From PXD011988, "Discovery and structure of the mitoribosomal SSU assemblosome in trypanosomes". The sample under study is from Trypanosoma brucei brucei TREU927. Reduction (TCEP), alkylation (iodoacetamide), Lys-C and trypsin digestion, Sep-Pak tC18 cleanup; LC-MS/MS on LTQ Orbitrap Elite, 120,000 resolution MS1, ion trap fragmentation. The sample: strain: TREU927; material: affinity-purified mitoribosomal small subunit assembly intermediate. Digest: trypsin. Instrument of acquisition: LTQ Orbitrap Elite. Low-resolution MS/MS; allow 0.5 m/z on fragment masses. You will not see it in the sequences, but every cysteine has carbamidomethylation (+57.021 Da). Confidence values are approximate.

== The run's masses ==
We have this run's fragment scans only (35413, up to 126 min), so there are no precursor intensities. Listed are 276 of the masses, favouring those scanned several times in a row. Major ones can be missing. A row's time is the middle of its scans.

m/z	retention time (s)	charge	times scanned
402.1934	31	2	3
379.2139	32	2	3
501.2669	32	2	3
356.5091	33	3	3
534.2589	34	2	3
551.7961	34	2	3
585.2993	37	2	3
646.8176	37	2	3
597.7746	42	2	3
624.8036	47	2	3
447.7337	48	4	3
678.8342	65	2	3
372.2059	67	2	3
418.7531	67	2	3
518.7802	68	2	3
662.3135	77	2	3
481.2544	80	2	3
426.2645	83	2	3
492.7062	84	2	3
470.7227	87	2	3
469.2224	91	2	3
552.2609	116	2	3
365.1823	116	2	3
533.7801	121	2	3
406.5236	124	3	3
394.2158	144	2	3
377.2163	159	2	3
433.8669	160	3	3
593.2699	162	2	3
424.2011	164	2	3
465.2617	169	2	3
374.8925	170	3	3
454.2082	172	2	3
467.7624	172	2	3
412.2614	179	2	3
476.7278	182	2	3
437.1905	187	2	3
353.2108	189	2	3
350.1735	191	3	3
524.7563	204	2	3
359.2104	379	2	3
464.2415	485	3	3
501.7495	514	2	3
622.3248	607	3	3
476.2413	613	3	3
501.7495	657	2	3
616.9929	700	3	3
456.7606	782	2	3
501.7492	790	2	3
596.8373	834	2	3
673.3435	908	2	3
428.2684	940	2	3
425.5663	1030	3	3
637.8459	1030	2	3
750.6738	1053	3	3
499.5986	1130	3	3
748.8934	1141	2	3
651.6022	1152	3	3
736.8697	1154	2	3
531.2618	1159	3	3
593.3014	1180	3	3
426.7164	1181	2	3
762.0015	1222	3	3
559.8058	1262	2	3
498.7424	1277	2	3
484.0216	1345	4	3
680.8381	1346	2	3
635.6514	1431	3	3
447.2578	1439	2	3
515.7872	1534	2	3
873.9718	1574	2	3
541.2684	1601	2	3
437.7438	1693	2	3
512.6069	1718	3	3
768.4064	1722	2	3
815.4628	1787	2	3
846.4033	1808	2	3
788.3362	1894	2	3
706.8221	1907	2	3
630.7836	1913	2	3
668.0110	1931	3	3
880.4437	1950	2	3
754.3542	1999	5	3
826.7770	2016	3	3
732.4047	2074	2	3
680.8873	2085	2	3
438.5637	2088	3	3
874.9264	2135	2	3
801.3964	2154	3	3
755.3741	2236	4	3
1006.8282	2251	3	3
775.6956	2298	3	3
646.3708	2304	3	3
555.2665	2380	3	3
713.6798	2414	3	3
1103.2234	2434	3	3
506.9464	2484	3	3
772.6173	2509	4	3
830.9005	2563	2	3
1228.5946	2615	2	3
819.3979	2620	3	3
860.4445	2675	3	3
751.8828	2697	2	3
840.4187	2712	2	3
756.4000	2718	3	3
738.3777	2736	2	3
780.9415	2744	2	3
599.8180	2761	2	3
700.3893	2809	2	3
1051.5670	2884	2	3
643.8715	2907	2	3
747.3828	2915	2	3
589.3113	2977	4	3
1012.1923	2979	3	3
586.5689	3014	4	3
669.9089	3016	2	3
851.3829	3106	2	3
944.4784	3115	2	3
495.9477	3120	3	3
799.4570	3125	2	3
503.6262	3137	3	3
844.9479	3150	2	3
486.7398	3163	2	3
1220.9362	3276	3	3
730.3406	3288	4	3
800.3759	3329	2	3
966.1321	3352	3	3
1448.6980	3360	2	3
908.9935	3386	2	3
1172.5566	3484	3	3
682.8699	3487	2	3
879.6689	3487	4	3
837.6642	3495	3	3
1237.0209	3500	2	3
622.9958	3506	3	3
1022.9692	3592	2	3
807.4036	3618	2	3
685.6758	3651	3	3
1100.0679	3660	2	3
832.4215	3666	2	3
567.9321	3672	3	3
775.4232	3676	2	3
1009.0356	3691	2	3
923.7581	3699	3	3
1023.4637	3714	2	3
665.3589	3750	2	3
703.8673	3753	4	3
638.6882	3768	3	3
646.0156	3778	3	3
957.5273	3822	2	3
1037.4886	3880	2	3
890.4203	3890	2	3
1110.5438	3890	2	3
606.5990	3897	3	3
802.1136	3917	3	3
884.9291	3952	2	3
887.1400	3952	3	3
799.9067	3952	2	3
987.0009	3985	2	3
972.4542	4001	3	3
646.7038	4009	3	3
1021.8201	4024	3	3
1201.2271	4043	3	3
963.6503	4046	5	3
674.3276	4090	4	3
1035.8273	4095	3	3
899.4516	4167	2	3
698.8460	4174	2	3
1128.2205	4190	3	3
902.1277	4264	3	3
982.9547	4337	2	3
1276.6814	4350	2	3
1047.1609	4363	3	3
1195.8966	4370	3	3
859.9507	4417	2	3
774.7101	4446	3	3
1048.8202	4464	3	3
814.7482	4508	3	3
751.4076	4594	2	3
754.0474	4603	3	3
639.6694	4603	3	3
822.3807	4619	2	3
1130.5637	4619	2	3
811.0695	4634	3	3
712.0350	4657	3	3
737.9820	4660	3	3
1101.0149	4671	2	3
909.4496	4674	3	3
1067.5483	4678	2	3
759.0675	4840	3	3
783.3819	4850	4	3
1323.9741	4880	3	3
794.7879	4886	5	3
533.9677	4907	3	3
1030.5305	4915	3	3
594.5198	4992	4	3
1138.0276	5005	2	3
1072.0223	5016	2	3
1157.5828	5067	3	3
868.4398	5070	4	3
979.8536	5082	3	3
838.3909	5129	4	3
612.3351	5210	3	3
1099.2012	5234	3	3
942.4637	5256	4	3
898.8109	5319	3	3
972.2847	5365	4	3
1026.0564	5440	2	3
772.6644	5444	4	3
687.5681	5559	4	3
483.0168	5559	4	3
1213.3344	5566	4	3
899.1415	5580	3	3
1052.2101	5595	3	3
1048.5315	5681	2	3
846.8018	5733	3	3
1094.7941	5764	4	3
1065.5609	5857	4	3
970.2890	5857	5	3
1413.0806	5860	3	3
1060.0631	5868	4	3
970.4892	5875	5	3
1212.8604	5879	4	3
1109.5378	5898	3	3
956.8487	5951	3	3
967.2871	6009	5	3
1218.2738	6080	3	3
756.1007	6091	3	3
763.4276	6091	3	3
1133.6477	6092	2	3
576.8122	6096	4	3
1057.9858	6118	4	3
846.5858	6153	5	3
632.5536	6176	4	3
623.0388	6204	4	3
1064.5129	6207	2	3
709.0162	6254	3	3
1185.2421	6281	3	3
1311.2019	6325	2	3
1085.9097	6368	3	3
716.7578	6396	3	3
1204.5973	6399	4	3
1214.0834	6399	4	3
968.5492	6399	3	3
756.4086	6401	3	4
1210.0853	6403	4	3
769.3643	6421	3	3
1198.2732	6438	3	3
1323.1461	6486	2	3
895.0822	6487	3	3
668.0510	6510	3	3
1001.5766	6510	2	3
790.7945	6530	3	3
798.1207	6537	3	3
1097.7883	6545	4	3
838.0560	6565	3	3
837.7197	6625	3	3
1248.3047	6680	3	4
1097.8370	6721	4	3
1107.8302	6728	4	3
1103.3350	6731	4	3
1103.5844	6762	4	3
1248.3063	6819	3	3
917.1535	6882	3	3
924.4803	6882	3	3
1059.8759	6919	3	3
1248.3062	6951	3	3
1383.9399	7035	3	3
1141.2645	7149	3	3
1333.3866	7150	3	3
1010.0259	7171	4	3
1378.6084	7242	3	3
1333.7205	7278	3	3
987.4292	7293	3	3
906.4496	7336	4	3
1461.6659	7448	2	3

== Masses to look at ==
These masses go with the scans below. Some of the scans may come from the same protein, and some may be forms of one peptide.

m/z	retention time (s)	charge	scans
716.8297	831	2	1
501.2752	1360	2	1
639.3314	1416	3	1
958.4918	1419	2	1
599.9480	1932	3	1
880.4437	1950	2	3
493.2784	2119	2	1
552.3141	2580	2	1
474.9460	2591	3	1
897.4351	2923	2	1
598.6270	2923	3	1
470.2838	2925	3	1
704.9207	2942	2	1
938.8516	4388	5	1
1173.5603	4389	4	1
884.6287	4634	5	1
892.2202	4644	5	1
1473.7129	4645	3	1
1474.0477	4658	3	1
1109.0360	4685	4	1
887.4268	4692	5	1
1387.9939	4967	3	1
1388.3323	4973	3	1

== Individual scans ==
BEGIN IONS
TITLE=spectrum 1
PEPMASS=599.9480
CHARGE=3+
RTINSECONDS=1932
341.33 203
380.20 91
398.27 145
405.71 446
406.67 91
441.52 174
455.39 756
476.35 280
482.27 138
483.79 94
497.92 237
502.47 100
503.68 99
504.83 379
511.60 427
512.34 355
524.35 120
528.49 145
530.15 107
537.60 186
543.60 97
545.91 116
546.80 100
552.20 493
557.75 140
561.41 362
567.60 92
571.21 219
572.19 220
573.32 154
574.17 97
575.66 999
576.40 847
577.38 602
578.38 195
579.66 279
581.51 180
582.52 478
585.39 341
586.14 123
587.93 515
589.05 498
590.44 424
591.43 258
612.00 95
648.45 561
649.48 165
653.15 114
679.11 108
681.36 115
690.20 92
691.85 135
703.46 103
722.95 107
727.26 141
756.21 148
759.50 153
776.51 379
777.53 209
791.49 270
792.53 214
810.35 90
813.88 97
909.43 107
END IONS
Labelled peaks: 405.71 (b8 2+) | 455.39 (b9 2+) | 476.35 (y4) | 511.60 (b10 2+) | 575.66 (b11 2+) | 648.45 (y6) | 649.48 (y6 13C) | 681.36 (b7) | 776.51 (y7) | 777.53 (y7 13C) | 810.35 (b8) | 909.43 (b9)
Candidate: SGPQGTDEVLQATTISR with a calcium ion in place of two protons (+37.947 Da) (unlocalised)
Certainty: 90%
Other candidates: none found
From: Enoyl-CoA hydratase/isomerase domain-containing protein (Tb11.01.1910, Q383R4)

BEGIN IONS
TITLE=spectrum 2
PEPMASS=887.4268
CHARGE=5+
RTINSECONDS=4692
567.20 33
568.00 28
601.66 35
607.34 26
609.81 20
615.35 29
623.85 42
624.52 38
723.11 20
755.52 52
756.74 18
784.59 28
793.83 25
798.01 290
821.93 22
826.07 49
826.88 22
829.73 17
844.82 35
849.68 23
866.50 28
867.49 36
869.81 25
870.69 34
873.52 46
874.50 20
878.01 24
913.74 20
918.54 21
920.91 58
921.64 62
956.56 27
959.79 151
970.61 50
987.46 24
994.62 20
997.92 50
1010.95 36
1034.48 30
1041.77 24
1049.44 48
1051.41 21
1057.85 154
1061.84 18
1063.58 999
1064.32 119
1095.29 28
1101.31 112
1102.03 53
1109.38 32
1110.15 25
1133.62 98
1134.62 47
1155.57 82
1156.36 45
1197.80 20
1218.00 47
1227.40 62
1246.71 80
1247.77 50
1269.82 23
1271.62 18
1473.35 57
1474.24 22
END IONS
Labelled peaks: 755.52 (y7) | 784.59 (b7) | 959.79 (y25 3+) | 970.61 (b8) | 1063.58 (y28 3+) | 1101.31 (y29 3+) | 1133.62 (b9) | 1134.62 (b9 13C) | 1155.57 (y30 3+) | 1246.71 (b10) | 1247.77 (b10 13C)
Candidate: DRNIDLGWYLPTLDTCPIHSDEELMQVLHTDPGIEDPK
Certainty: 90%
Other candidates: none found
From: Enoyl-CoA hydratase/isomerase domain-containing protein (Tb11.01.1910, Q383R4)

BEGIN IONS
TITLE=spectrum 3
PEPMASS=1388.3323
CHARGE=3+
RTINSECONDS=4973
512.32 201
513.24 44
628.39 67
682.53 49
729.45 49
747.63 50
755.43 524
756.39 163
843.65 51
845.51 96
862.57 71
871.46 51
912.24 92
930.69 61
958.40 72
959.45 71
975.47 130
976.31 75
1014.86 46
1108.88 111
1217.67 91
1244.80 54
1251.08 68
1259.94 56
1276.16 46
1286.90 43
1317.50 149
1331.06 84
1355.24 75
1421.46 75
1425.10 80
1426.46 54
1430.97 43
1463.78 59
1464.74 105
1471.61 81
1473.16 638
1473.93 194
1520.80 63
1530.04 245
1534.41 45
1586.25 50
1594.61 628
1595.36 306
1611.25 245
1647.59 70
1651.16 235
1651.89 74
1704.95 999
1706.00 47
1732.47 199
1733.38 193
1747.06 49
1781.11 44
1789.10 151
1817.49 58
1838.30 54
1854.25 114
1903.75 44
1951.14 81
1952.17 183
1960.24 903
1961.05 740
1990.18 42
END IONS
Labelled peaks: 682.53 (b6-NH3) | 755.43 (y7) | 756.39 (y7 13C) | 845.51 (b7-NH3) | 862.57 (b7) | 912.24 (y16 2+) | 975.47 (b8) | 976.31 (b8 13C) | 1108.88 (y10) | 1217.67 (y31 3+) | 1251.08 (y22 2+) | 1286.90 (b11) | 1331.06 (y23 2+) | 1471.61 (b25 2+) | 1594.61 (y28 2+) | 1647.59 (b28 2+) | 1651.16 (y29 2+) | 1704.95 (b29 2+) | 1854.25 (y32 2+) | 1952.17 (y17) | 1960.24 (b34 2+ or y34-NH3 2+)
Candidate: NIDLGWYLPTLDTCPIHSDEELMQ(+0.98)VLHTDPGIEDPK
Certainty: 85%
Other candidates: something unlisted (confidence 15%)
From: Enoyl-CoA hydratase/isomerase domain-containing protein (Tb11.01.1910, Q383R4)

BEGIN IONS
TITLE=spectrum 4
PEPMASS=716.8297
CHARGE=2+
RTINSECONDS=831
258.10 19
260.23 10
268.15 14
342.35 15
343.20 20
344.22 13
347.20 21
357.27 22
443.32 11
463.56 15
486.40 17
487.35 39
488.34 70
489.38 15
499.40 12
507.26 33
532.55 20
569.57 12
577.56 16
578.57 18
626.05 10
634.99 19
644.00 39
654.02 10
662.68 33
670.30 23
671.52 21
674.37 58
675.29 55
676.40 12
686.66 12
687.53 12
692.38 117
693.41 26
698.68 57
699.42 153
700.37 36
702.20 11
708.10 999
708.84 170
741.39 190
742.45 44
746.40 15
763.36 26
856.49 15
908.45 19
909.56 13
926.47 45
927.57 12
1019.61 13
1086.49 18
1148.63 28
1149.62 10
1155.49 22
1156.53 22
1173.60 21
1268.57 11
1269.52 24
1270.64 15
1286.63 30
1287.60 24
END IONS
Labelled peaks: 347.20 (y3) | 507.26 (y4) | 670.30 (y5) | 674.37 (b5-H2O) | 692.38 (b5) | 693.41 (b5 13C) | 708.10 (p-H2O 2+) | 741.39 (y6) | 742.45 (y6 13C) | 763.36 (b6) | 926.47 (b7) | 927.57 (b7 13C) | 1086.49 (b8) | 1148.63 (y9) | 1149.62 (y9 13C) | 1155.49 (b9-H2O) | 1156.53 (b9-NH3) | 1173.60 (b9) | 1269.52 (b10-NH3) | 1270.64 (b10-NH3 13C)
Candidate: QREYDAYCSLK
Certainty: 99%
Other candidates: none found
From: Enoyl-CoA hydratase/isomerase domain-containing protein (Tb11.01.1910, Q383R4)

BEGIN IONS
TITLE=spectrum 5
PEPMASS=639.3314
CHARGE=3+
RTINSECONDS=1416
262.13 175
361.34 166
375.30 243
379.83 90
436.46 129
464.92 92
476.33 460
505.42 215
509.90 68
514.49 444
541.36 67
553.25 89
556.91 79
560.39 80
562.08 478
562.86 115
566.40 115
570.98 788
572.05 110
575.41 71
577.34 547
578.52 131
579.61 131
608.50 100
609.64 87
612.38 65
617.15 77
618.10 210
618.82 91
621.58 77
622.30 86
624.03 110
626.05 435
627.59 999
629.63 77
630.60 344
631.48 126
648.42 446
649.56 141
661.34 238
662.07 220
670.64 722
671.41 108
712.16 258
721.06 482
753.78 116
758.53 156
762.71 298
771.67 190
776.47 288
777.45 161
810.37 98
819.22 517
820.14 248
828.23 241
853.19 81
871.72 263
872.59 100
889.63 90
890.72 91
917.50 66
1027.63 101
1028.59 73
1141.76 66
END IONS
Compared with scan 1, this peptide measures about 118.15 Da heavier. The peaks in common include that scan's y4, y6 and y7. Shifted by that mass, divided by the ion's charge: scan 1's b8 2+ to 464.92 (b9 2+ here), b9 to 1027.63 (b10 here), b9 2+ to 514.49 (b10 2+ here), b10 2+ to 570.98 (b11 2+ here).
Labelled peaks: 262.13 (y2) | 375.30 (y3) | 464.92 (b9 2+) | 476.33 (y4) | 505.42 (b10-H2O 2+) | 514.49 (b10 2+) | 560.39 (y5-NH3) | 570.98 (b11 2+) | 577.34 (y5) | 578.52 (y5 13C) | 617.15 (y11 2+) | 626.05 (b12-H2O 2+) | 648.42 (y6) | 649.56 (y6 13C) | 661.34 (b13-H2O 2+) | 670.64 (b13 2+) | 721.06 (b14 2+) | 771.67 (b15 2+) | 776.47 (y7) | 777.45 (y7 13C) | 828.23 (b16 2+ or y16-H2O 2+) | 871.72 (b17 2+ or y17-H2O 2+) | 889.63 (y8) | 1027.63 (b10) | 1028.59 (b10 13C)
Candidate: RSGPQGTDEVLQATTISR
Certainty: 99%
Other candidates: none found
From: Enoyl-CoA hydratase/isomerase domain-containing protein (Tb11.01.1910, Q383R4)

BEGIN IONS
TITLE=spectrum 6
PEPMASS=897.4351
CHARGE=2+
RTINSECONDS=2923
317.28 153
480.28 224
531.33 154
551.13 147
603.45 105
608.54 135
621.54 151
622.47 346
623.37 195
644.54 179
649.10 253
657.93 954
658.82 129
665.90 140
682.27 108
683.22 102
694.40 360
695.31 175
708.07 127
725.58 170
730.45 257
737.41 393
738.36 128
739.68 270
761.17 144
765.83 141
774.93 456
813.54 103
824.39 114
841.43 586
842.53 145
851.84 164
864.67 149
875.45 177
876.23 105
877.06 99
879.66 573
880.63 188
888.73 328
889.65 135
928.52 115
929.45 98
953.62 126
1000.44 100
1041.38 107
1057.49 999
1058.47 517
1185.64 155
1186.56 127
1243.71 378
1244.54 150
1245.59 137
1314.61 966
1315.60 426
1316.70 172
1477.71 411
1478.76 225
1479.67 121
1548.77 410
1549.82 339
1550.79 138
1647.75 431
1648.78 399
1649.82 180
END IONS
Labelled peaks: 317.28 (y3) | 480.28 (y4) | 531.33 (b4) | 622.47 (b9 2+) | 657.93 (b10 2+) | 694.40 (b5) | 695.31 (b5 13C) | 730.45 (y12-H2O 2+ or b11-H2O 2+) | 737.41 (y6) | 738.36 (y6 13C) | 739.68 (y12 2+ or b11 2+) | 774.93 (b12 2+) | 824.39 (b6-NH3) | 841.43 (b6) | 842.53 (b6 13C) | 888.73 (p-H2O 2+) | 928.52 (b7) | 953.62 (y8) | 1057.49 (b8) | 1058.47 (b8 13C) | 1243.71 (b9) | 1244.54 (b9 13C) | 1314.61 (b10) | 1315.60 (b10 13C) | 1477.71 (y12) | 1478.76 (y12 13C) | 1548.77 (b12) | 1549.82 (b12 13C) | 1647.75 (b13) | 1648.78 (b13 13C)
Candidate: RCTLYFSEWAYAVK
Certainty: 99%
Other candidates: none found
From: Enoyl-CoA hydratase/isomerase domain-containing protein (Tb11.01.1910, Q383R4)

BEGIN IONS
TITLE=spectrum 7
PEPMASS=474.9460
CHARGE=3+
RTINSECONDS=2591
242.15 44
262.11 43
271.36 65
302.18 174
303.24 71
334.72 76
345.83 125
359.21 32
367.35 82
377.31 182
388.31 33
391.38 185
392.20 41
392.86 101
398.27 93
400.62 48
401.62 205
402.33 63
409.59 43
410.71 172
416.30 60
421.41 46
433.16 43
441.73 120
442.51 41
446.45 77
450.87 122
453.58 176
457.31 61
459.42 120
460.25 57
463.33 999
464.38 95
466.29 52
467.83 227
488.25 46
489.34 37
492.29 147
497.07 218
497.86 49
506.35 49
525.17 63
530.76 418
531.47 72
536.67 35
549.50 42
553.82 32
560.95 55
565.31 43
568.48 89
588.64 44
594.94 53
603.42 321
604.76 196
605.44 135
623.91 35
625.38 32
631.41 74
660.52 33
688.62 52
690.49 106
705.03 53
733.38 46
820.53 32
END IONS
Labelled peaks: 302.18 (y5 2+) | 345.83 (y6 2+) | 359.21 (y3) | 367.35 (b6 2+) | 410.71 (b7 2+) | 459.42 (b8 2+) | 492.29 (b4) | 506.35 (y4) | 568.48 (b10 2+) | 603.42 (y5) | 605.44 (b5) | 690.49 (y6) | 733.38 (b6) | 820.53 (b7)
Candidate: HQLLLQSPFALR
Certainty: 99%
Other candidates: none found
From: Enoyl-CoA hydratase/isomerase domain-containing protein (Tb11.01.1910, Q383R4)

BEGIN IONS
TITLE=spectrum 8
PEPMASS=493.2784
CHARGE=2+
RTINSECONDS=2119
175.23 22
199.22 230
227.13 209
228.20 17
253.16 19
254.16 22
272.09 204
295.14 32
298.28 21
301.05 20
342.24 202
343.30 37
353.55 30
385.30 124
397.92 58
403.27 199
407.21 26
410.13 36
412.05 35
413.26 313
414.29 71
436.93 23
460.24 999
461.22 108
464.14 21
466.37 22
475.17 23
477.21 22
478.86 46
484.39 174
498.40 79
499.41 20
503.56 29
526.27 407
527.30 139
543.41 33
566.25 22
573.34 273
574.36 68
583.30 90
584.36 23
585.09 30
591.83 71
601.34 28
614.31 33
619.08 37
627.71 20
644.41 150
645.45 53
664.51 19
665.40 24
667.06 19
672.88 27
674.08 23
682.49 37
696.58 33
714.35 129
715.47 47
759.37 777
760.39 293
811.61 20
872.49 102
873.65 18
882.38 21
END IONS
Labelled peaks: 175.23 (y1) | 199.22 (a2) | 227.13 (b2) | 254.16 (y2-H2O) | 272.09 (y2) | 342.24 (b3) | 385.30 (a4 or y3-H2O) | 403.27 (y3) | 413.26 (b4) | 414.29 (b4 13C) | 460.24 (y4) | 461.22 (y4 13C) | 484.39 (p-H2O 2+) | 526.27 (b5) | 527.30 (b5 13C) | 573.34 (y5) | 574.36 (y5 13C) | 583.30 (b6) | 584.36 (b6 13C) | 644.41 (y6) | 645.45 (y6 13C) | 714.35 (b7) | 715.47 (b7 13C) | 759.37 (y7) | 760.39 (y7 13C) | 872.49 (y8) | 873.65 (y8 13C)
Candidate: ILDALGMPR
Certainty: 99%
Other candidates: none found
From: Enoyl-CoA hydratase/isomerase domain-containing protein (Tb11.01.1910, Q383R4)

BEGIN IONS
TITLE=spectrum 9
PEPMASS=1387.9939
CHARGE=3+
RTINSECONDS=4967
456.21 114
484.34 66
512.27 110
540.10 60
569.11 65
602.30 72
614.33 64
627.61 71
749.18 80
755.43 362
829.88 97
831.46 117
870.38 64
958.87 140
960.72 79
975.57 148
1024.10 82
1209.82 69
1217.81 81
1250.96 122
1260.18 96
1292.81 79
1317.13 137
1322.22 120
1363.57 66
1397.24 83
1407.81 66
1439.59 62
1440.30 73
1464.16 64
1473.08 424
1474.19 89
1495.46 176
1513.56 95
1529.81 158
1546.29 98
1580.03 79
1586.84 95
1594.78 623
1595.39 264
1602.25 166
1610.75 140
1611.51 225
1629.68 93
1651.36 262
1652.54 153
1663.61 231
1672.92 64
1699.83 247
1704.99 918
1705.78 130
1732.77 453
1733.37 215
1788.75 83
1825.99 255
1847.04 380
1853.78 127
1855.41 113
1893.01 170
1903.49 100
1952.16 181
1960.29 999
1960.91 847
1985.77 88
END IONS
Relative to scan 3, the neutral mass is about 1.02 Da lighter. Recurring here: that scan's b8, y7, y22 2+ and y32 2+.
Labelled peaks: 456.21 (b4) | 755.43 (y7) | 870.38 (y8) | 975.57 (b8) | 1250.96 (y22 2+) | 1495.46 (y26 2+) | 1580.03 (y14) | 1732.77 (y30 2+) | 1853.78 (y32 2+) | 1960.29 (b34 2+)
Candidate: NIDLGWYLPTLDTCPIHSDEELMQVLHTDPGIEDPK
Certainty: 90%
Other candidates: none found
From: Enoyl-CoA hydratase/isomerase domain-containing protein (Tb11.01.1910, Q383R4)

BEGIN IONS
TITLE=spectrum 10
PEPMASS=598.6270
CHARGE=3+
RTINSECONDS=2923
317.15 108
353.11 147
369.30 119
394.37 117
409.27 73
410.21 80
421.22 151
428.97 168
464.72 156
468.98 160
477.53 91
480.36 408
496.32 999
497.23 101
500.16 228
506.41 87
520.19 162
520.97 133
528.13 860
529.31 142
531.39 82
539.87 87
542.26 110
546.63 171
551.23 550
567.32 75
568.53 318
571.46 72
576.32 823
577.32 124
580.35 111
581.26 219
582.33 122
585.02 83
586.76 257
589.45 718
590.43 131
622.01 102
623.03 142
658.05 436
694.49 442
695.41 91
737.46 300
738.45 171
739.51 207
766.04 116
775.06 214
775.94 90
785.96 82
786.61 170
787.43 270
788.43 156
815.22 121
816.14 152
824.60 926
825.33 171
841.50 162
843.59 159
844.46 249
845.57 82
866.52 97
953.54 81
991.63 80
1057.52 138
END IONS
The same neutral mass as scan 6, at another charge and at about the same time. The peaks in common include that scan's b5, b6, b8, b10 2+, b12 2+, y4, y6 and y8.
Labelled peaks: 317.15 (b2 or y3) | 369.30 (y6 2+) | 421.22 (b6 2+) | 464.72 (b7 2+) | 477.53 (y8 2+) | 480.36 (y4) | 531.39 (b4) | 551.23 (y9 2+ or y5) | 658.05 (b10 2+) | 694.49 (b5) | 695.41 (b5 13C) | 737.46 (y6) | 738.45 (y6 13C) | 739.51 (b11 2+ or y12 2+) | 766.04 (b12-H2O 2+) | 775.06 (b12 2+) | 824.60 (b13 2+) | 841.50 (b6) | 866.52 (y7) | 953.54 (y8) | 1057.52 (b8)
Candidate: RCTLYFSEWAYAVK
Certainty: 99%
Other candidates: none found
From: Enoyl-CoA hydratase/isomerase domain-containing protein (Tb11.01.1910, Q383R4)

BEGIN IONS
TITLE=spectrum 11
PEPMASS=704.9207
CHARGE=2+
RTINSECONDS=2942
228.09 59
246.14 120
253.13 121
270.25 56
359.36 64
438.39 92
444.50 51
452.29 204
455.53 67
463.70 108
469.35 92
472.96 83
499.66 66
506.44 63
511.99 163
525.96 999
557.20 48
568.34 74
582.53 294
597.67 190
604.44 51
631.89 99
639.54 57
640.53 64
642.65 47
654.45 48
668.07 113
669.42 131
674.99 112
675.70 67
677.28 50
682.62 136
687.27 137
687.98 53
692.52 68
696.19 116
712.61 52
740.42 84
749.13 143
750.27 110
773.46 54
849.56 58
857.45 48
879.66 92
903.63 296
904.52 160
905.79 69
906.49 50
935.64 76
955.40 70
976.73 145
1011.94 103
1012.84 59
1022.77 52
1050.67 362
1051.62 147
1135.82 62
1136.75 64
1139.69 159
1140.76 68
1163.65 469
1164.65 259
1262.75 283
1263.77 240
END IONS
Labelled peaks: 246.14 (y2) | 253.13 (b2-NH3) | 270.25 (b2) | 359.36 (y3) | 452.29 (b7 2+) | 506.44 (y4) | 525.96 (b8 2+) | 582.53 (b9 2+) | 631.89 (b10 2+) | 669.42 (y5) | 696.19 (p-H2O 2+) | 740.42 (b6) | 879.66 (y7) | 903.63 (b7) | 904.52 (b7 13C) | 976.73 (y8) | 1050.67 (b8) | 1051.62 (b8 13C) | 1139.69 (y9) | 1140.76 (y9 13C) | 1163.65 (b9) | 1164.65 (b9 13C) | 1262.75 (b10) | 1263.77 (b10 13C)
Candidate: LRYPPIYFIVK
Certainty: 99%
Other candidates: none found
From: Enoyl-CoA hydratase/isomerase domain-containing protein (Tb11.01.1910, Q383R4)

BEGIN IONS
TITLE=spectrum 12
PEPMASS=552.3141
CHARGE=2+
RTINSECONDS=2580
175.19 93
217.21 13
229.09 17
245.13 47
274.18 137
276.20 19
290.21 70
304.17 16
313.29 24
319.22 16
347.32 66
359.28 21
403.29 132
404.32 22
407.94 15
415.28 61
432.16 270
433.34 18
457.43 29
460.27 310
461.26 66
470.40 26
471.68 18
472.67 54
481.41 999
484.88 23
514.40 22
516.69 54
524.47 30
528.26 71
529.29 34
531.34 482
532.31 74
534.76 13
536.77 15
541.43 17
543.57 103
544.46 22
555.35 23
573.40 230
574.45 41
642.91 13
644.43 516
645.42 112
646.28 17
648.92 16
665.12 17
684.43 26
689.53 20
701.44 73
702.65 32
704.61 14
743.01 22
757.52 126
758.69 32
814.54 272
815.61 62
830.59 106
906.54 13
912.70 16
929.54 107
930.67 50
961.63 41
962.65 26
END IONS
Labelled peaks: 175.19 (y1) | 274.18 (y2) | 290.21 (b3) | 347.32 (b4) | 403.29 (y3) | 404.32 (y3 13C) | 460.27 (b5) | 461.26 (b5 13C) | 481.41 (y8 2+) | 514.40 (y4-NH3) | 531.34 (y4) | 532.31 (y4 13C) | 543.57 (p-H2O 2+) | 555.35 (b6-H2O) | 573.40 (b6) | 574.45 (b6 13C) | 644.43 (y5) | 645.42 (y5 13C) | 684.43 (b7-NH3) | 701.44 (b7) | 757.52 (y6) | 758.69 (y6 13C) | 814.54 (y7) | 815.61 (y7 13C) | 830.59 (b8) | 929.54 (b9) | 930.67 (b9 13C) | 961.63 (y8) | 962.65 (y8 13C)
Candidate: AAFGLLQEVR
Certainty: 99%
Other candidates: none found
From: Enoyl-CoA hydratase/isomerase domain-containing protein (Tb11.01.1910, Q383R4)

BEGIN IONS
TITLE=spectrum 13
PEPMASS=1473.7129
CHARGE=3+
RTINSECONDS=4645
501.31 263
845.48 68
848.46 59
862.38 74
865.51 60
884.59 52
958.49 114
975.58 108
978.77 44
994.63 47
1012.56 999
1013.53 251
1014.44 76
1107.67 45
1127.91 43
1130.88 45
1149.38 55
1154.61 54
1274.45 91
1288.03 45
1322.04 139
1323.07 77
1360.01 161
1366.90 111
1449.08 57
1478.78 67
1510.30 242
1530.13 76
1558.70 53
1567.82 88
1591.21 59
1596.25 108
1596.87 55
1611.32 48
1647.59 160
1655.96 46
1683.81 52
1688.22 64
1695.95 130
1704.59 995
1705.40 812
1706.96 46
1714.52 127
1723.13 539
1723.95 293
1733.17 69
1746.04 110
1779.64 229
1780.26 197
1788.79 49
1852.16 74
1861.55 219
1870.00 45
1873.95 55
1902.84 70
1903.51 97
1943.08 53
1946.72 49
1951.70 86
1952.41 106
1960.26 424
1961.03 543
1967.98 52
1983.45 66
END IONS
Against scan 9, the neutral mass is about 257.16 Da heavier. Recurring here: that scan's b8 and b34 2+. Moved by the same mass: scan 9's y7 to 1012.56 (y9 here).
Labelled peaks: 501.31 (y4) | 845.48 (b7-NH3) | 862.38 (b7) | 958.49 (b8-NH3) | 975.58 (b8) | 994.63 (y9-H2O) | 1012.56 (y9) | 1013.53 (y9 13C) | 1274.45 (y22 2+) | 1360.01 (y35 3+) | 1478.78 (y13) | 1596.25 (b27 2+) | 1704.59 (b29 2+) | 1723.13 (y30 2+) | 1779.64 (y31 2+) | 1960.26 (b34 2+)
Candidate: NIDLGWYLPTLDTCPIHSDEELMQVLHTDPGIEDPKEK
Certainty: 90%
Other candidates: none found
From: Enoyl-CoA hydratase/isomerase domain-containing protein (Tb11.01.1910, Q383R4)

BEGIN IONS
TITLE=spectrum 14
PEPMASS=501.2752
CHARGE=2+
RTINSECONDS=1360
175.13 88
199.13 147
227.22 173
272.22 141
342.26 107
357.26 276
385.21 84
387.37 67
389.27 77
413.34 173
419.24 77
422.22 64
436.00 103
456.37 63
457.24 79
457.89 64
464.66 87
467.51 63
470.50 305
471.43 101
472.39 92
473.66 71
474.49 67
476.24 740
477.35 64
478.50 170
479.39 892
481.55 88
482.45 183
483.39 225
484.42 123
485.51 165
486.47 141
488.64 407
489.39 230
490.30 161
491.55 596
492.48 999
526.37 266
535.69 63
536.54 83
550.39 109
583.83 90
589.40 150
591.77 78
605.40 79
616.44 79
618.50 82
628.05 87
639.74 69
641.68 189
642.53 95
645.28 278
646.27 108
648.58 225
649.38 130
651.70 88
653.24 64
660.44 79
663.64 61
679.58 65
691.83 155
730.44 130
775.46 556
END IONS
Compared with scan 8, the neutral mass is about 15.99 Da heavier. Recurring here: scan 8's b2, b3, b4, b5, y1 and y2. Shifted by that mass: scan 8's b7 to 730.44, y3 to 419.24, y4 to 476.24, y5 to 589.40, y6 to 660.44.
Labelled peaks: 175.13 (y1) | 199.13 (a2) | 227.22 (b2) | 272.22 (y2) | 342.26 (b3) | 413.34 (b4) | 419.24 (y3) | 476.24 (y4) | 477.35 (y4 13C) | 492.48 (p-H2O 2+) | 526.37 (b5) | 589.40 (y5) | 660.44 (y6) | 730.44 (b7) | 775.46 (y7)
Candidate: ILDALGM(+15.99)PR
Certainty: 99%
Other candidates: none found
From: Enoyl-CoA hydratase/isomerase domain-containing protein (Tb11.01.1910, Q383R4)

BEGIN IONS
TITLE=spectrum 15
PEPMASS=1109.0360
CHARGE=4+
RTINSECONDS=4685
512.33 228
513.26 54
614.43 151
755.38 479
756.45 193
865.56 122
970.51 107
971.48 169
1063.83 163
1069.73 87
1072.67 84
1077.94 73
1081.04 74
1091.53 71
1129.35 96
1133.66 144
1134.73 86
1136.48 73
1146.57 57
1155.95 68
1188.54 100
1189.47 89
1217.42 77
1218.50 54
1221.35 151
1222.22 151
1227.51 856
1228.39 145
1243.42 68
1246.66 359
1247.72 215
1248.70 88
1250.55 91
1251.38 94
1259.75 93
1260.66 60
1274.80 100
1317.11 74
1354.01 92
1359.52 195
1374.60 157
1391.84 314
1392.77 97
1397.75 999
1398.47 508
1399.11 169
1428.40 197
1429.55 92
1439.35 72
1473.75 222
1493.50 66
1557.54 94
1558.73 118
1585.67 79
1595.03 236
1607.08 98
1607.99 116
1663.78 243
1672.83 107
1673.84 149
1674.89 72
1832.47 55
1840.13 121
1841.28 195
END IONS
The same neutral mass as scan 2, in a different charge state and at about the same time. The peaks in common include that scan's b8, b9, b10 and y7.
Labelled peaks: 614.43 (b5) | 755.38 (y7) | 756.45 (y7 13C) | 970.51 (b8) | 971.48 (y9) | 1072.67 (b18 2+) | 1091.53 (y10-NH3) | 1133.66 (b9) | 1134.73 (b9 13C) | 1136.48 (y20-H2O 2+) | 1217.42 (y31 3+) | 1246.66 (b10) | 1247.72 (b10 13C) | 1250.55 (y22 2+) | 1397.75 (b36 3+) | 1493.50 (b25 2+) | 1557.54 (b26 2+) | 1607.08 (b27 2+) | 1663.78 (b28 2+) | 1672.83 (b14) | 1840.13 (b31 2+)
Candidate: DRNIDLGWYLPTLDTCPIHSDEELMQVLHTDPGIEDPK
Certainty: 90%
Other candidates: none found
From: Enoyl-CoA hydratase/isomerase domain-containing protein (Tb11.01.1910, Q383R4)

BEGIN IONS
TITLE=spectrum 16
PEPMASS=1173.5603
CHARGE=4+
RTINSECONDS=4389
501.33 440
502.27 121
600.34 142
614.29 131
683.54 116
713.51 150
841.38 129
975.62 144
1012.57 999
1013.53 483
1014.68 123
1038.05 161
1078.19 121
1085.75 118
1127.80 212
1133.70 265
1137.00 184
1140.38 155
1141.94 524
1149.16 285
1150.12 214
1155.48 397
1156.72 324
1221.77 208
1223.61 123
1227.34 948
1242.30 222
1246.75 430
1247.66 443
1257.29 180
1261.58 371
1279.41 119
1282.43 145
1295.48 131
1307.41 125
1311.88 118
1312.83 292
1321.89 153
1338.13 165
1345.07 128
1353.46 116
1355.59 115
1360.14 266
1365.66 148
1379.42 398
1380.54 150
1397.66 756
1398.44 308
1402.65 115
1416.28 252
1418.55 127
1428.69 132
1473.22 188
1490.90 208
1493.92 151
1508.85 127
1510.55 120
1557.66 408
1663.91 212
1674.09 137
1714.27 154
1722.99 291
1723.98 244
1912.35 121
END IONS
Labelled peaks: 501.33 (y4) | 502.27 (y4 13C) | 683.54 (y12 2+) | 841.38 (y7-NH3) | 975.62 (y17 2+) | 1012.57 (y9) | 1013.53 (y9 13C) | 1127.80 (y10) | 1141.94 (b19 2+) | 1149.16 (y30 3+) | 1155.48 (b29 3+) | 1227.34 (b31 3+) | 1247.66 (b10) | 1307.41 (b22 2+) | 1365.66 (y12) | 1379.42 (y24 2+) | 1397.66 (b36 3+) | 1493.92 (b25 2+) | 1557.66 (b26 2+) | 1663.91 (b28 2+) | 1674.09 (b14 or y29 2+) | 1722.99 (y30 2+)
Candidate: DRN(+0.98)IDLGWYLPTLDTCPIHSDEELMQVLHTDPGIEDPKEK
Certainty: 25%
Other candidates: DRNIDLGWYLPTLDTCPIHSDEELMQVLHTDPGIEDPKEK selected as M+1 (confidence 5%); DRNIDLGWYLPTLDTCPIHSDEELMQ(+0.98)VLHTDPGIEDPKEK (confidence 5%); something unlisted (confidence 65%)
From: Enoyl-CoA hydratase/isomerase domain-containing protein (Tb11.01.1910, Q383R4), if the peptide is right

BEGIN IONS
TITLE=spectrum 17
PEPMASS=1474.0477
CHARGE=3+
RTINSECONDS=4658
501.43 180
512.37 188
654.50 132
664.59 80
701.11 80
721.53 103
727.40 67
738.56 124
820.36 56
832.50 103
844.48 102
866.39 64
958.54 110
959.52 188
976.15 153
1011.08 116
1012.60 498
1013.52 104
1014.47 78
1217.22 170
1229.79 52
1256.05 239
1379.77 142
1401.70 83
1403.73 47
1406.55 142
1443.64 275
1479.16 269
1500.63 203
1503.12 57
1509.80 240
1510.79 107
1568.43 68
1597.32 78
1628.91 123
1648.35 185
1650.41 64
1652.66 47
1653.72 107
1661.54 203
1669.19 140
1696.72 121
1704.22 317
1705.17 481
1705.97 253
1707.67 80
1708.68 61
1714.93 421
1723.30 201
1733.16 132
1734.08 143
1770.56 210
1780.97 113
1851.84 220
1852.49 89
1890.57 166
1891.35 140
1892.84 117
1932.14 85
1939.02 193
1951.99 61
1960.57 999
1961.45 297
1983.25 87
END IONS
Labelled peaks: 501.43 (y4) | 727.40 (y6-H2O) | 958.54 (b8-NH3) | 1012.60 (y9) | 1013.52 (y9 13C) | 1401.70 (b12) | 1509.80 (y26 2+) | 1704.22 (b29 2+) | 1723.30 (y30 2+) | 1770.56 (y31-H2O 2+) | 1932.14 (y17-H2O)
Candidate: NIDLGWYLPTLDTCPIHSDEELMQVLHTDPGIEDPKEK selected as M+1
Certainty: 25%
Other candidates: NIDLGWYLPTLDTCPIHSDEELMQ(+0.98)VLHTDPGIEDPKEK (confidence 20%); something unlisted (confidence 55%)
Either deamidation, or the instrument picked a heavier isotope.
From: Enoyl-CoA hydratase/isomerase domain-containing protein (Tb11.01.1910, Q383R4), if the peptide is right

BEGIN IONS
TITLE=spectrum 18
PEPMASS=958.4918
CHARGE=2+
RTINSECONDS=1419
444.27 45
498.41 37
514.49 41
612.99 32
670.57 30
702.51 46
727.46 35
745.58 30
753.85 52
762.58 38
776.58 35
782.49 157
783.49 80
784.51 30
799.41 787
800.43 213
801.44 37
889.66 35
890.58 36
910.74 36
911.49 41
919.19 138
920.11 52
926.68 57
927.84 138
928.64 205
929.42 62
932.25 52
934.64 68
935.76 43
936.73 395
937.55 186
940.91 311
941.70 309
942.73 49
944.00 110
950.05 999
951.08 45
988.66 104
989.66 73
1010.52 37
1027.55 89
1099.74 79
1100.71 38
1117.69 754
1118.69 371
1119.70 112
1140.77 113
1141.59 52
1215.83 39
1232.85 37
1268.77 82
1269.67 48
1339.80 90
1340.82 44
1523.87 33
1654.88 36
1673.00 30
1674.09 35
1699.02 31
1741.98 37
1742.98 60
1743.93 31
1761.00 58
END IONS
Same neutral mass as scan 5, at another charge and at about the same time. Shared peaks include scan 5's b10, y7 and y8.
Labelled peaks: 498.41 (a5) | 776.58 (y7) | 782.49 (b8-NH3) | 783.49 (b8-NH3 13C) | 799.41 (b8) | 800.43 (b8 13C) | 889.66 (y8) | 911.49 (b9-NH3) | 928.64 (b9) | 988.66 (y9) | 989.66 (y9 13C) | 1010.52 (b10-NH3) | 1027.55 (b10) | 1099.74 (y10-H2O) | 1117.69 (y10) | 1118.69 (y10 13C) | 1140.77 (b11) | 1141.59 (b11 13C) | 1232.85 (y11) | 1268.77 (b12) | 1269.67 (b12 13C) | 1339.80 (b13) | 1340.82 (b13 13C) | 1523.87 (b15-H2O) | 1673.00 (y16) | 1674.09 (y16 13C) | 1742.98 (y17-NH3) | 1743.93 (y17-NH3 13C)
Candidate: RSGPQGTDEVLQATTISR
Certainty: 99%
Other candidates: none found
From: Enoyl-CoA hydratase/isomerase domain-containing protein (Tb11.01.1910, Q383R4)

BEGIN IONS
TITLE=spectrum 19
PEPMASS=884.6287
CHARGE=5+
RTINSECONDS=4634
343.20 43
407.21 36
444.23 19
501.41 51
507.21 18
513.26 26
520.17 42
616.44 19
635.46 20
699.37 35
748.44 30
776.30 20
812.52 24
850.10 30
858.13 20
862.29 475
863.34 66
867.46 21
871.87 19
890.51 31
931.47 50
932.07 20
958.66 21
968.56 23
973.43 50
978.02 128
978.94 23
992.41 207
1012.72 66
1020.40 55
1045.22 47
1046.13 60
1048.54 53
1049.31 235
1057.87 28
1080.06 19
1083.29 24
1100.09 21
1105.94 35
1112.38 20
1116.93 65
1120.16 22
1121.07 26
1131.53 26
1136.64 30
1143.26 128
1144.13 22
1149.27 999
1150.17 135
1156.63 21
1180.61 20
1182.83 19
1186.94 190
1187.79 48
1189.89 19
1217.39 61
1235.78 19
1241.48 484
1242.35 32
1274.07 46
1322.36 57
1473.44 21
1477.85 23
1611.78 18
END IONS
The same neutral mass as scan 13, in a different charge state and at about the same time. Recurring here: that scan's b7, y4, y9 and y22 2+.
Labelled peaks: 343.20 (b3) | 501.41 (y4) | 513.26 (b5) | 616.44 (y5) | 699.37 (b6) | 862.29 (b7) | 863.34 (b7 13C) | 1012.72 (y9) | 1049.31 (b18 2+) | 1143.26 (y30-H2O 3+) | 1149.27 (y30 3+) | 1156.63 (b10-NH3) | 1186.94 (y31 3+) | 1274.07 (y22 2+)
Candidate: NIDLGWYLPTLDTCPIHSDEELMQVLHTDPGIEDPKEK
Certainty: 90%
Other candidates: none found
From: Enoyl-CoA hydratase/isomerase domain-containing protein (Tb11.01.1910, Q383R4)

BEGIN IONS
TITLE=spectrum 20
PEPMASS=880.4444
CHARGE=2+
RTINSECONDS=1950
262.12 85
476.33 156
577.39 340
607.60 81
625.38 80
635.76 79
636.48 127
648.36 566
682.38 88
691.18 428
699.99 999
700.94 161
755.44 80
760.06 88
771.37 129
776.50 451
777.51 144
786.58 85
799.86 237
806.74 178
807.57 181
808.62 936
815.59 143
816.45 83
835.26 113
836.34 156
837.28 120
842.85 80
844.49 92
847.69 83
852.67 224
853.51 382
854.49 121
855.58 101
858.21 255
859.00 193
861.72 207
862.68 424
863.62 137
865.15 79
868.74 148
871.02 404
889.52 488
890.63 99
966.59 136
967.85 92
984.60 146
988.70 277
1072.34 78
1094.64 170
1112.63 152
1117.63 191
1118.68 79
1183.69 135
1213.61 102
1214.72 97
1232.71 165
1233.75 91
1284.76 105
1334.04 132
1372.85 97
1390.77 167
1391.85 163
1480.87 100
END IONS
Compared with scan 1, this peptide measures about 37.95 Da lighter. The peaks in common include scan 1's y4, y6 and y7.
Labelled peaks: 262.12 (y2) | 476.33 (y4) | 577.39 (y5) | 625.38 (b7-H2O) | 648.36 (y6) | 755.44 (b8-NH3) | 760.06 (y14 2+) | 776.50 (y7) | 777.51 (y7 13C) | 808.62 (y15 2+) | 871.02 (p-H2O 2+) | 889.52 (y8) | 890.63 (y8 13C) | 966.59 (b10-H2O) | 984.60 (b10) | 988.70 (y9) | 1094.64 (b11-H2O) | 1112.63 (b11) | 1117.63 (y10) | 1118.68 (y10 13C) | 1183.69 (b12) | 1232.71 (y11) | 1233.75 (y11 13C) | 1284.76 (b13) | 1390.77 (y13) | 1391.85 (y13 13C) | 1480.87 (b15-H2O)
Candidate: SGPQGTDEVLQATTISR
Certainty: 99%
Other candidates: none found
From: Enoyl-CoA hydratase/isomerase domain-containing protein (Tb11.01.1910, Q383R4)

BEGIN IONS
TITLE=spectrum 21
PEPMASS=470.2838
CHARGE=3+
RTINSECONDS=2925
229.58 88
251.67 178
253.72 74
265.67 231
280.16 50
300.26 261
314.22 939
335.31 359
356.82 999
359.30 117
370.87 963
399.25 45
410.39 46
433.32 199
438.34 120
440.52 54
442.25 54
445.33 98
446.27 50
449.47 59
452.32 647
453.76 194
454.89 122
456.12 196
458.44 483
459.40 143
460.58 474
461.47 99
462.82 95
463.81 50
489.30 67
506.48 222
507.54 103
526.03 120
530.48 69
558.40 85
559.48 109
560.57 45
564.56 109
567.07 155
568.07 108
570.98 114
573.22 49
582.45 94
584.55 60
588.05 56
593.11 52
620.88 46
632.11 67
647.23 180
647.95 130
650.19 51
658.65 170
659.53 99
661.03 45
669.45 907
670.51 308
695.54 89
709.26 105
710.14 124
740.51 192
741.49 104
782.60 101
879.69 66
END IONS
Same neutral mass as scan 11, at another charge and at about the same time. Recurring here: that scan's b7 2+, b8 2+, b9 2+, b10 2+, y3, y4, y5 and y7.
Labelled peaks: 253.72 (y4 2+) | 265.67 (b4 2+) | 314.22 (b5 2+) | 335.31 (y5 2+) | 359.30 (y3) | 370.87 (b6 2+) | 433.32 (b3) | 440.52 (y7 2+) | 452.32 (b7 2+) | 506.48 (y4) | 526.03 (b8 2+) | 530.48 (b4) | 582.45 (b9 2+) | 632.11 (b10 2+) | 669.45 (y5) | 670.51 (y5 13C) | 740.51 (b6) | 741.49 (b6 13C) | 782.60 (y6) | 879.69 (y7)
Candidate: LRYPPIYFIVK
Certainty: 99%
Other candidates: none found
From: Enoyl-CoA hydratase/isomerase domain-containing protein (Tb11.01.1910, Q383R4)

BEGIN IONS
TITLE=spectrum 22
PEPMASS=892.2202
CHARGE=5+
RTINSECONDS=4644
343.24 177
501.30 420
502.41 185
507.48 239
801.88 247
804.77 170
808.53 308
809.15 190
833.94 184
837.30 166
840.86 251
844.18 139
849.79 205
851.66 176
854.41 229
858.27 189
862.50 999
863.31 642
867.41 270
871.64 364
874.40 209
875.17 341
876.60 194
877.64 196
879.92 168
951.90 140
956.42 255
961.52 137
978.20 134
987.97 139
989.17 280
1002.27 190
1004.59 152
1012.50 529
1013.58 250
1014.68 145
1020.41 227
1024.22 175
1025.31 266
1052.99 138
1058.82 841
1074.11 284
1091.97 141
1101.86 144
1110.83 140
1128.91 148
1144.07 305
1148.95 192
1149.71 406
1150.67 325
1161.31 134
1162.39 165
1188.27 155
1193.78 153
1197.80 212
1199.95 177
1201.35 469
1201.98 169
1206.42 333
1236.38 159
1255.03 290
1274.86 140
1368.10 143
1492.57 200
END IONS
Labelled peaks: -
Candidate: unidentified

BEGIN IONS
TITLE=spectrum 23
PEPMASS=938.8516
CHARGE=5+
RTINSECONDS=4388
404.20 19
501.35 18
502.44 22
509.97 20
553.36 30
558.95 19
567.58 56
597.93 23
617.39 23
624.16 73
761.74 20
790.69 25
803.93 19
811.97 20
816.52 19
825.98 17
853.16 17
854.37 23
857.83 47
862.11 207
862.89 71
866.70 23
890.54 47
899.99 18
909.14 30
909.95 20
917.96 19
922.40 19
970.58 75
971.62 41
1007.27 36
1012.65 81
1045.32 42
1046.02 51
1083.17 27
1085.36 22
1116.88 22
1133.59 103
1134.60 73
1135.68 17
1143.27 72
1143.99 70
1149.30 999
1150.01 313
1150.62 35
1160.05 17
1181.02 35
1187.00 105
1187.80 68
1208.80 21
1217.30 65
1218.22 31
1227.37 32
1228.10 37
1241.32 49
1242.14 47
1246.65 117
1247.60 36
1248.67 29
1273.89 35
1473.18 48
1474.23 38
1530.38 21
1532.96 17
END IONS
Relative to scan 15, this peptide measures about 257.11 Da heavier. Recurring here: scan 15's b8, b9 and b10. Moved by the same mass: scan 15's y7 to 1012.65 (y9 here).
Labelled peaks: 567.58 (b9 2+) | 970.58 (b8) | 971.62 (b8 13C) | 1012.65 (y9) | 1133.59 (b9) | 1134.60 (b9 13C) | 1149.30 (y30 3+) | 1187.00 (y31 3+) | 1246.65 (b10) | 1247.60 (b10 13C)
Candidate: DRNIDLGWYLPTLDTCPIHSDEELMQVLHTDPGIEDPKEK
Certainty: 90%
Other candidates: none found
From: Enoyl-CoA hydratase/isomerase domain-containing protein (Tb11.01.1910, Q383R4)

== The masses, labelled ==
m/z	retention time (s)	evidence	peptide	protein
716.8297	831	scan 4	QREYDAYCSLK	Enoyl-CoA hydratase/isomerase domain-containing protein (Q383R4)
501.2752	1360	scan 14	ILDALGM(+15.99)PR	Enoyl-CoA hydratase/isomerase domain-containing protein (Q383R4)
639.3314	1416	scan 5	RSGPQGTDEVLQATTISR	Enoyl-CoA hydratase/isomerase domain-containing protein (Q383R4)
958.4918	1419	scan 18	RSGPQGTDEVLQATTISR	Enoyl-CoA hydratase/isomerase domain-containing protein (Q383R4)
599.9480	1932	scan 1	SGPQGTDEVLQATTISR, carrying a calcium ion in place of two protons (+37.947 Da) at an undetermined site	Enoyl-CoA hydratase/isomerase domain-containing protein (Q383R4)
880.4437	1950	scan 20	SGPQGTDEVLQATTISR	Enoyl-CoA hydratase/isomerase domain-containing protein (Q383R4)
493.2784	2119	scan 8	ILDALGMPR	Enoyl-CoA hydratase/isomerase domain-containing protein (Q383R4)
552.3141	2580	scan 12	AAFGLLQEVR	Enoyl-CoA hydratase/isomerase domain-containing protein (Q383R4)
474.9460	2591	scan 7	HQLLLQSPFALR	Enoyl-CoA hydratase/isomerase domain-containing protein (Q383R4)
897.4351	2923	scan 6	RCTLYFSEWAYAVK	Enoyl-CoA hydratase/isomerase domain-containing protein (Q383R4)
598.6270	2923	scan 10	RCTLYFSEWAYAVK	Enoyl-CoA hydratase/isomerase domain-containing protein (Q383R4)
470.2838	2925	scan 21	LRYPPIYFIVK	Enoyl-CoA hydratase/isomerase domain-containing protein (Q383R4)
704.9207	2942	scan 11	LRYPPIYFIVK	Enoyl-CoA hydratase/isomerase domain-containing protein (Q383R4)
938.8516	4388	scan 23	DRNIDLGWYLPTLDTCPIHSDEELMQVLHTDPGIEDPKEK	Enoyl-CoA hydratase/isomerase domain-containing protein (Q383R4)
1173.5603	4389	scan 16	DRN(+0.98)IDLGWYLPTLDTCPIHSDEELMQVLHTDPGIEDPKEK (only a guess)	Enoyl-CoA hydratase/isomerase domain-containing protein (Q383R4), if the peptide is right
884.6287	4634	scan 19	NIDLGWYLPTLDTCPIHSDEELMQVLHTDPGIEDPKEK	Enoyl-CoA hydratase/isomerase domain-containing protein (Q383R4)
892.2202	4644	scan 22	unassigned	-
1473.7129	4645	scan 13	NIDLGWYLPTLDTCPIHSDEELMQVLHTDPGIEDPKEK	Enoyl-CoA hydratase/isomerase domain-containing protein (Q383R4)
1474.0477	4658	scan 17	NIDLGWYLPTLDTCPIHSDEELMQVLHTDPGIEDPKEK selected as M+1 (only a guess)	Enoyl-CoA hydratase/isomerase domain-containing protein (Q383R4), if the peptide is right
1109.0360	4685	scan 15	DRNIDLGWYLPTLDTCPIHSDEELMQVLHTDPGIEDPK	Enoyl-CoA hydratase/isomerase domain-containing protein (Q383R4)
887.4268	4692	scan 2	DRNIDLGWYLPTLDTCPIHSDEELMQVLHTDPGIEDPK	Enoyl-CoA hydratase/isomerase domain-containing protein (Q383R4)
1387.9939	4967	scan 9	NIDLGWYLPTLDTCPIHSDEELMQVLHTDPGIEDPK	Enoyl-CoA hydratase/isomerase domain-containing protein (Q383R4)
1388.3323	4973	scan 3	NIDLGWYLPTLDTCPIHSDEELMQ(+0.98)VLHTDPGIEDPK	Enoyl-CoA hydratase/isomerase domain-containing protein (Q383R4)

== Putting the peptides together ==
- Scans 1, 2, 3, 4, 5, 6, 7, 8, 9, 10, 11, 12, 13, 14, 15, 18, 19, 20, 21 and 23: 12 peptides of Enoyl-CoA hydratase/isomerase domain-containing protein (Tb11.01.1910, Q383R4). These scans cover residues 664-674, 706-723 and 728-823 of its 1211 residues. Scans 16 and 17 may belong here too.